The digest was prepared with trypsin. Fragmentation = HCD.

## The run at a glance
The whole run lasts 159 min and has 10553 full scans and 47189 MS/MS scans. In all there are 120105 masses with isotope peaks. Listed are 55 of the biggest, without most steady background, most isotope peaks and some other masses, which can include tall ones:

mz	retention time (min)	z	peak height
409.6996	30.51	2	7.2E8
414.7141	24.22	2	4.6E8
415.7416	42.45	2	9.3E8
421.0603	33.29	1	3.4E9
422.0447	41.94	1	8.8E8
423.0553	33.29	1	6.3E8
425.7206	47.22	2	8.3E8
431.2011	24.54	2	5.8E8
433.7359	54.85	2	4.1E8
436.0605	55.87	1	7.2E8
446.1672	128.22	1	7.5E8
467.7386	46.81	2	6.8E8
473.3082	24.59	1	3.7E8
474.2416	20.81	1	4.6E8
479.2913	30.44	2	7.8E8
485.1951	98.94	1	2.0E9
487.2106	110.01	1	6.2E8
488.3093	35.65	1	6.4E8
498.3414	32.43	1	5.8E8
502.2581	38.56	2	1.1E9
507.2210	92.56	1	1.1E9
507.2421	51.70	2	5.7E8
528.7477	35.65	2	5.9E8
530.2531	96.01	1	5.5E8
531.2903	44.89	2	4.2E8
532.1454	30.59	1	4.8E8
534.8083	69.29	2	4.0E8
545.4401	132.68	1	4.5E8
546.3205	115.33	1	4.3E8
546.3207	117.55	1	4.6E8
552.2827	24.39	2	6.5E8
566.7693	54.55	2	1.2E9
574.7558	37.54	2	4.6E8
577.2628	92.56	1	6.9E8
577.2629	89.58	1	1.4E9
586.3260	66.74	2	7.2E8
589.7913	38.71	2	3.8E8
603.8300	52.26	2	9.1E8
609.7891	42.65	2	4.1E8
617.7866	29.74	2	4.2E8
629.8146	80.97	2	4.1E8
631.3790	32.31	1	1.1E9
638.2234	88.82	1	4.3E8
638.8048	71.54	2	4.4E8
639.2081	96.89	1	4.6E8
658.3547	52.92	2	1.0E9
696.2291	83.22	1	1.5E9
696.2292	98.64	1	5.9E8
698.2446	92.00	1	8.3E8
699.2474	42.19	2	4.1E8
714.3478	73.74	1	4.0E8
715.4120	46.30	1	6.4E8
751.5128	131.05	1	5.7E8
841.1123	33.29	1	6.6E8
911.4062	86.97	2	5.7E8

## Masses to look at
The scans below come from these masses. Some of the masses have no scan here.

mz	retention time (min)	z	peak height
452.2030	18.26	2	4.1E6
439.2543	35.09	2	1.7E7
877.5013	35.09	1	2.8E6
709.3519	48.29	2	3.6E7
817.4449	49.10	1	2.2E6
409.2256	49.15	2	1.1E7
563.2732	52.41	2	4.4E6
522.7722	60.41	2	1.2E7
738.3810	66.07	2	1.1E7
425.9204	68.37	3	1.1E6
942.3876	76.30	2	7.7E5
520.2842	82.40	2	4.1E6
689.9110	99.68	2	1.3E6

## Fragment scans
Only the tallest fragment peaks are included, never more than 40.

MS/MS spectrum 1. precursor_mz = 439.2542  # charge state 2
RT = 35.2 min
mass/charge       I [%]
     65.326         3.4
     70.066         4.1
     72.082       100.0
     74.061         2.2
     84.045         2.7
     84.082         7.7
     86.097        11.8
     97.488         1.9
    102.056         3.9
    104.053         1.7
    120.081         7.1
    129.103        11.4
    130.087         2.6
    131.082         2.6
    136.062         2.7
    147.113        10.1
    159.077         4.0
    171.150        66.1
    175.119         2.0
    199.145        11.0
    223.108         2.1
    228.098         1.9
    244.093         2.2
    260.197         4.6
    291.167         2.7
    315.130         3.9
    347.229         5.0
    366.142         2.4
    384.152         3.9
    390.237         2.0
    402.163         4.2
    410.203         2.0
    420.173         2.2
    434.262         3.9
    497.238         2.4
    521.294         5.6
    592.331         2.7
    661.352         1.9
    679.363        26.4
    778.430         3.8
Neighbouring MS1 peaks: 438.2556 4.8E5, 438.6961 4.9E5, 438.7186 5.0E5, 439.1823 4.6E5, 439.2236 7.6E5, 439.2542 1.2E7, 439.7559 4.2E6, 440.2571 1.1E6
Annotation: 147.11 [y1 +K], 260.20 [y2 +I], 347.23 [y3 +S], 434.26 [y4 +S], 521.29 [y5 +S], 592.33 [y6 +A], 679.36 [y7 +S], 778.43 [y8 +V], 199.15 [b2 +VV], 129.10 [y1-H2O], 130.09 [y1-NH3], 661.35 [y7-H2O], 171.15 [a2], 131.08 [int(SA-CO)], 159.08 [int(SA)], 72.08 [Imm-V], 84.08 [Imm-K-NH3], 86.10 [Imm-L/I]
Leading candidate: VVSASSSIK
Match confidence: 99%

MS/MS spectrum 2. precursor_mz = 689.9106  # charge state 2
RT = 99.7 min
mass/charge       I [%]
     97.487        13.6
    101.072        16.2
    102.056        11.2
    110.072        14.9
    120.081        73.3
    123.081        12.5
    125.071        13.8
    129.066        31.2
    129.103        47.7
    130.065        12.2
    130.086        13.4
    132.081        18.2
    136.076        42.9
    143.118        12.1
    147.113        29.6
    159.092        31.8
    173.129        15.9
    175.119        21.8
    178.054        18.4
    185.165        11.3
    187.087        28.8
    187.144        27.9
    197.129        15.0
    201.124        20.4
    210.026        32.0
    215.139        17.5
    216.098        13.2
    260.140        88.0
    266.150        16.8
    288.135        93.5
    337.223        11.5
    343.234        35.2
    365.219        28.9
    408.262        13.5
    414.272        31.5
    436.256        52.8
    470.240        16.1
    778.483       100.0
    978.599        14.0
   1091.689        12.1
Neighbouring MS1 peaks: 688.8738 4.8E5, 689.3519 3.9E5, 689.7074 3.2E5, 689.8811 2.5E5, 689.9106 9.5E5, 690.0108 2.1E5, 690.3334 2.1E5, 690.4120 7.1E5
Annotation: 147.11 [y1 +K], 343.23 [y3 +PV], 414.27 [y4 +A], 778.48 [y8], 978.60 [y10 +SL], 1091.69 [y11 +L], 288.14 [b2 +TW], 129.10 [y1-H2O], 130.09 [y1-NH3], 470.24 [b4-H2O], 260.14 [a2], 173.13 [int(LS-CO)], 197.13 [int(PV)], 201.12 [int(LS)], 266.15 [int(PPA)], 365.22 [int(PPAV)], 436.26 [int(PPAVA)], 159.09 [Imm-W]
Leading candidate: TWLSLPPAVAPVK
Match confidence: 99%

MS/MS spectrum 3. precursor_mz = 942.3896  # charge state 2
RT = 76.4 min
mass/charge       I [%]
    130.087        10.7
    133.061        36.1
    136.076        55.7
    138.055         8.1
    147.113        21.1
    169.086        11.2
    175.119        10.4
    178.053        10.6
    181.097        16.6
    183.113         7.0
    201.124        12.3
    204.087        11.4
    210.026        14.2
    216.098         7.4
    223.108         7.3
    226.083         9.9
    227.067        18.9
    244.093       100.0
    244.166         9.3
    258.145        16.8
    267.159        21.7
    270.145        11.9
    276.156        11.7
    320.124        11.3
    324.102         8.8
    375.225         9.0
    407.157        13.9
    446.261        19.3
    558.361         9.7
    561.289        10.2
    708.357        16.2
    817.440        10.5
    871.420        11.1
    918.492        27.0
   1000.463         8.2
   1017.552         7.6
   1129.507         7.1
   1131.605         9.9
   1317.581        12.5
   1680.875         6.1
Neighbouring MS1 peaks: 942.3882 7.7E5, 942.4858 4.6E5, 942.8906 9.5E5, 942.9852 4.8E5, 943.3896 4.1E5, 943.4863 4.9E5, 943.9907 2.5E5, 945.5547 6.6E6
Annotation: nothing assigned
Leading candidate: unidentified

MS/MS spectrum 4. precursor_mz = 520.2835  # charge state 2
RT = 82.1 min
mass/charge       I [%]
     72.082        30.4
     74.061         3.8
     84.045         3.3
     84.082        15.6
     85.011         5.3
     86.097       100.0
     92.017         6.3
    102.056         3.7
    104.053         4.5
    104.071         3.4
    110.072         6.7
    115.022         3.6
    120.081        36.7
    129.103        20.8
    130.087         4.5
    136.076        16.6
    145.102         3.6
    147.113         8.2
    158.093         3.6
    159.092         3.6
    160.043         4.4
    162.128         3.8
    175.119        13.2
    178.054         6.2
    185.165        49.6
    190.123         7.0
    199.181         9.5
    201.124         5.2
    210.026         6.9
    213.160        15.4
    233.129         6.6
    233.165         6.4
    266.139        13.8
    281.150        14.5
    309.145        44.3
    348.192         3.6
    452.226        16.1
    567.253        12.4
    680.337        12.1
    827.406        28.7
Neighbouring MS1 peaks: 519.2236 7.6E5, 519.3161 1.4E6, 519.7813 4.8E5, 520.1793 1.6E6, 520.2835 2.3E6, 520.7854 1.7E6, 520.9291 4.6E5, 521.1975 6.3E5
Annotation: 175.12 [y1 +R], 452.23 [y3 +NY], 567.25 [y4 +D], 680.34 [y5 +L], 827.41 [y6 +F], 213.16 [b2 +LV], 158.09 [y1-NH3], 185.17 [a2], 72.08 [Imm-V], 86.10 [Imm-L/I], 120.08 [Imm-F], 136.08 [Imm-Y]
Leading candidate: LVFLDNYR
Match confidence: 99%

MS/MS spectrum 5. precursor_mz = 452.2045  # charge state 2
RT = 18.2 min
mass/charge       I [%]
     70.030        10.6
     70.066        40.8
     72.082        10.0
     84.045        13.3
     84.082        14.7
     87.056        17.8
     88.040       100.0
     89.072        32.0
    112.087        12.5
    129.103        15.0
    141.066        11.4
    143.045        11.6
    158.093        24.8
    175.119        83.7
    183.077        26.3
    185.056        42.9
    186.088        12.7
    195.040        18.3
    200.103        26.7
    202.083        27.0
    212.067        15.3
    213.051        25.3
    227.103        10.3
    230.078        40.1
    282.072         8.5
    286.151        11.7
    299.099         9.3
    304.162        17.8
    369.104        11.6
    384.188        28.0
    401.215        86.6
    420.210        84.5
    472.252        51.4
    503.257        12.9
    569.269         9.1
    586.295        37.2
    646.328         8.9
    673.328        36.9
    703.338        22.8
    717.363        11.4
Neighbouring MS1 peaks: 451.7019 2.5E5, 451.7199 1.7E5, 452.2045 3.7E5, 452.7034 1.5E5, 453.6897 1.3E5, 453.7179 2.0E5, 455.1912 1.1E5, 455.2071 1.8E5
Annotation: 175.12 [y1 +R], 304.16 [y2 +E], 401.22 [y3 +P], 472.25 [y4 +A], 586.30 [y5 +N], 673.33 [y6 +S], 230.08 [b2 +DN], 158.09 [y1-NH3], 286.15 [y2-H2O], 384.19 [y3-NH3], 569.27 [y5-NH3], 212.07 [b2-H2O], 213.05 [b2-NH3], 299.10 [b3-H2O], 88.04 [a1], 202.08 [a2], 186.09 [int(NA)], 227.10 [int(PE)], 70.07 [Imm-P], 84.05 [Imm-E-H2O], 87.06 [Imm-N], 112.09 [Imm-R-NH3]
Leading candidate: DNSNAPER as its M+1 isotope
Match confidence: 99%

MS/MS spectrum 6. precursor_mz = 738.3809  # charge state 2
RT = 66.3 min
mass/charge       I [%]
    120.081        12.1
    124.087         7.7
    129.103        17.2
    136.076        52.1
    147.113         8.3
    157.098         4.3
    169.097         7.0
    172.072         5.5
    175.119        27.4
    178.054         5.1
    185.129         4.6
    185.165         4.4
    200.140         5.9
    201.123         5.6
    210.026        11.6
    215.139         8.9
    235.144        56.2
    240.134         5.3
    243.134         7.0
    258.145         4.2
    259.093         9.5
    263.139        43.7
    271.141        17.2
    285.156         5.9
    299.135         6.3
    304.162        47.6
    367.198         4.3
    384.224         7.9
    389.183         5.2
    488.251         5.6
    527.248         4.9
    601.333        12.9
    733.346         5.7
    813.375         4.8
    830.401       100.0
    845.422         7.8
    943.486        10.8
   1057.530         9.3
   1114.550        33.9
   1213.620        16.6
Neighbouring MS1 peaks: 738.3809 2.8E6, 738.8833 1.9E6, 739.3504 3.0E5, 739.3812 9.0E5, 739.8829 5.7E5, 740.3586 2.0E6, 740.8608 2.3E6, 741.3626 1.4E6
Annotation: 175.12 [y1 +R], 304.16 [y2 +E], 733.35 [y6], 830.40 [y7 +P], 943.49 [y8 +L], 1057.53 [y9 +N], 1114.55 [y10 +G], 1213.62 [y11 +V], 263.14 [b2 +VY], 813.38 [y7-NH3], 235.14 [a2], 129.10 [int(VG-CO)], 157.10 [int(VG)], 172.07 [int(GN)], 271.14 [int(VGN)], 285.16 [int(GNL)], 299.14 [int(PSN)], 384.22 [int(VGNL)], 527.25 [int(PSNID)], 136.08 [Imm-Y]
Leading candidate: VYVGNLPSNIDER
Match confidence: 99%

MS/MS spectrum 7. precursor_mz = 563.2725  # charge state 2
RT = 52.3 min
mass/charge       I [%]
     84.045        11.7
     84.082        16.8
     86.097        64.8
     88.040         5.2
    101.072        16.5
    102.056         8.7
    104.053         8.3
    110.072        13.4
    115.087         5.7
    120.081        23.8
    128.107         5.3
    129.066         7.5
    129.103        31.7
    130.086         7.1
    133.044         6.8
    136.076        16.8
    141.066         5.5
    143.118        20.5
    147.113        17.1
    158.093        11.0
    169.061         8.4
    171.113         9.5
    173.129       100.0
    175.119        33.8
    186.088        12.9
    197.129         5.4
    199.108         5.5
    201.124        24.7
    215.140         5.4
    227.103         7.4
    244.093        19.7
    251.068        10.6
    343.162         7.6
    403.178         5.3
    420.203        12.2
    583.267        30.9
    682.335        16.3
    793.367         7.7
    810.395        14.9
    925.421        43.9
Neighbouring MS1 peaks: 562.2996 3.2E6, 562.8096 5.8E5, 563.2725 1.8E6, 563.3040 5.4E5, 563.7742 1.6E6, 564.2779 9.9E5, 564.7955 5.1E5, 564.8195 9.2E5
Annotation: 175.12 [y1 +R], 420.20 [y4 +GGM], 583.27 [y5 +Y], 682.34 [y6 +V], 810.40 [y7 +Q], 925.42 [y8 +D], 201.12 [b2 +TV], 158.09 [y1-NH3], 403.18 [y4-NH3], 793.37 [y7-NH3], 173.13 [a2], 244.09 [int(DQ)], 343.16 [int(VDQ)], 84.05 [Imm-Q-NH3], 88.04 [Imm-D], 101.07 [Imm-Q], 104.05 [Imm-M], 136.08 [Imm-Y]
Leading candidate: TVDQVYGGMR
Match confidence: 99%

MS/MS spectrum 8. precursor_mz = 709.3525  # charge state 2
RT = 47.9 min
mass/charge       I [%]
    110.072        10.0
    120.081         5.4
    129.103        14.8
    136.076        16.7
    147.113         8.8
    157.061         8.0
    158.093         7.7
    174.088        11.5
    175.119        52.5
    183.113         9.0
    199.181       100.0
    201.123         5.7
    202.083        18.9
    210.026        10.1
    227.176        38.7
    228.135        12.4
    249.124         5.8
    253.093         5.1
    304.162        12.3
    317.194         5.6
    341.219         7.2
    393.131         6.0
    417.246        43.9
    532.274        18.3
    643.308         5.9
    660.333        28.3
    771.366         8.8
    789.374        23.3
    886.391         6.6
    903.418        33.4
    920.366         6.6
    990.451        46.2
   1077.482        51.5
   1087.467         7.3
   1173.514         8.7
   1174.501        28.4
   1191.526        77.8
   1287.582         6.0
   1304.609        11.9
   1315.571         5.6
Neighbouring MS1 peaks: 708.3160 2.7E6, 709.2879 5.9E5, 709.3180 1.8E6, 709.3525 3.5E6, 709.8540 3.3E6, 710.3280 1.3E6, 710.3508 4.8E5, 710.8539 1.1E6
Annotation: 175.12 [y1 +R], 304.16 [y2 +E], 417.25 [y3 +L], 532.27 [y4 +D], 660.33 [y5 +Q], 789.37 [y6 +E], 903.42 [y7 +N], 990.45 [y8 +S], 1077.48 [y9 +S], 1191.53 [y10 +N], 1304.61 [y11 +L], 227.18 [b2 +IL], 341.22 [b3 +N], 158.09 [y1-NH3], 643.31 [y5-NH3], 771.37 [y6-H2O], 886.39 [y7-NH3], 1173.51 [y10-H2O], 1174.50 [y10-NH3], 1287.58 [y11-NH3], 199.18 [a2], 174.09 [int(NS-CO)], 202.08 [int(NS)], 228.14 [int(LN)]
Leading candidate: ILNSSNEQDLER
Match confidence: 99%

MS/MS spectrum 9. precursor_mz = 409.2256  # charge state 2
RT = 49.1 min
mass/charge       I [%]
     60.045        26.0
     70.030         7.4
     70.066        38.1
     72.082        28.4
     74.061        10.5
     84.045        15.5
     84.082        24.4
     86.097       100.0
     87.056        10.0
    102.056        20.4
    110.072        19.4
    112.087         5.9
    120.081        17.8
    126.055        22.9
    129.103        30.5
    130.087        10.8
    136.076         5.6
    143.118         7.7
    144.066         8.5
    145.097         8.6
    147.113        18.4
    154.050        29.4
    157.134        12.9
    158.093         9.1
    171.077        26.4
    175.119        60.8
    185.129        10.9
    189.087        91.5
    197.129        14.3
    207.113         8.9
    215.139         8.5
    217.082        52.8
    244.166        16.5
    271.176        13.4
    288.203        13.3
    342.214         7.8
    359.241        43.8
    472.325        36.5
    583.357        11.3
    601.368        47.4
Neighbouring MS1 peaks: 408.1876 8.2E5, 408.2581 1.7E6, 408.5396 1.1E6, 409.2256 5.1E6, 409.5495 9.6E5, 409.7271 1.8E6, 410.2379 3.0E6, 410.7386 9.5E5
Annotation: 175.12 [y1 +R], 288.20 [y2 +L], 359.24 [y3 +A], 472.33 [y4 +I], 601.37 [y5 +E], 217.08 [b2 +SE], 158.09 [y1-NH3], 271.18 [y2-NH3], 342.21 [y3-NH3], 583.36 [y5-H2O], 60.05 [a1], 189.09 [a2], 157.13 [int(IA-CO)], 185.13 [int(IA)], 84.05 [Imm-E-H2O], 86.10 [Imm-L/I], 102.06 [Imm-E], 112.09 [Imm-R-NH3]
Leading candidate: SEEIALR
Match confidence: 99%

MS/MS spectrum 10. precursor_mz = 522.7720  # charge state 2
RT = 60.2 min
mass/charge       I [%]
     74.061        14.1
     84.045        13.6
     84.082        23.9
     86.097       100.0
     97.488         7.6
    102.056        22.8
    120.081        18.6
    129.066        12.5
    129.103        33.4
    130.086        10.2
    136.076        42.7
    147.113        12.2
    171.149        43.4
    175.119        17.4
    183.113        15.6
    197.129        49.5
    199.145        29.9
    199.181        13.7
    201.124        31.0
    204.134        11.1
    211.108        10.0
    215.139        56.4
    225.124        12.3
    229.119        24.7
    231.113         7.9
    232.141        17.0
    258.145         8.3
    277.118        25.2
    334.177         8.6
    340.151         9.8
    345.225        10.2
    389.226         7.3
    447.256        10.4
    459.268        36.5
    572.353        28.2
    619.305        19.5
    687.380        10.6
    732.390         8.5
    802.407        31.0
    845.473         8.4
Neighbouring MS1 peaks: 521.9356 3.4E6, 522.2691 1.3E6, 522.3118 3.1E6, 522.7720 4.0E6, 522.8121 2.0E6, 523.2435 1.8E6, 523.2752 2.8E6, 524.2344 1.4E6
Annotation: 175.12 [y1 +R], 232.14 [y2 +G], 345.23 [y3 +I], 459.27 [y4 +N], 572.35 [y5 +I], 687.38 [y6 +D], 802.41 [y7 +D], 225.12 [b2-H2O], 340.15 [b3-H2O], 102.06 [a1], 215.14 [a2], 201.12 [int(ID-CO)], 229.12 [int(ID)], 84.05 [Imm-E-H2O], 86.10 [Imm-L/I]
Leading candidate: EIDDINIGR
Match confidence: 99%

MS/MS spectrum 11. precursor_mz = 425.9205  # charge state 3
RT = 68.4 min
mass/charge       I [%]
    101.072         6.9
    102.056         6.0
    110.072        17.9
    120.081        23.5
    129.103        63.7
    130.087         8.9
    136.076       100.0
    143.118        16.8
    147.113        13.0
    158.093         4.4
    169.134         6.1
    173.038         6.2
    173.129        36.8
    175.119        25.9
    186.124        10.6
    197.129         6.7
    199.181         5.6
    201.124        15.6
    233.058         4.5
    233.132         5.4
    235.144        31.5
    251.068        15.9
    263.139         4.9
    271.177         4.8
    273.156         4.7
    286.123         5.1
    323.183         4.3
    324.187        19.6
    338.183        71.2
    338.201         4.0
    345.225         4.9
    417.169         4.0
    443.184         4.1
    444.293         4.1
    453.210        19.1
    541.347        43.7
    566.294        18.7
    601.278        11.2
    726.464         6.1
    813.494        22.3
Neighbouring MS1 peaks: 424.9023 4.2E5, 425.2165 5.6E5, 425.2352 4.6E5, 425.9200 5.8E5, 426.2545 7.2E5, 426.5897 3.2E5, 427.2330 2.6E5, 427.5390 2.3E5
Annotation: 175.12 [y1 +R], 345.23 [y3 +LG], 444.29 [y4 +V], 541.35 [y5 +P], 271.18 [y5++], 726.46 [y7 +GK], 813.49 [y8 +S], 263.14 [b2 +YV], 158.09 [y1-NH3], 235.14 [a2], 273.16 [int(SGK)], 136.08 [Imm-Y]
Leading candidate: YVTVSGKPVLGR
Match confidence: 99%

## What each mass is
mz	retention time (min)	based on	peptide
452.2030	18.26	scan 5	DNSNAPER as its M+1 isotope
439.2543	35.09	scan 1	VVSASSSIK
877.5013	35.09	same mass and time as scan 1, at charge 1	VVSASSSIK
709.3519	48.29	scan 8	ILNSSNEQDLER
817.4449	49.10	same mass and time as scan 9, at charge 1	SEEIALR
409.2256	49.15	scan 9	SEEIALR
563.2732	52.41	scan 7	TVDQVYGGMR
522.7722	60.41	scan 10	EIDDINIGR
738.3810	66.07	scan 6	VYVGNLPSNIDER
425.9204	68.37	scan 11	YVTVSGKPVLGR
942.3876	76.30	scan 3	unlabelled
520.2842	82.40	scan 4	LVFLDNYR
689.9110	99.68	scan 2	TWLSLPPAVAPVK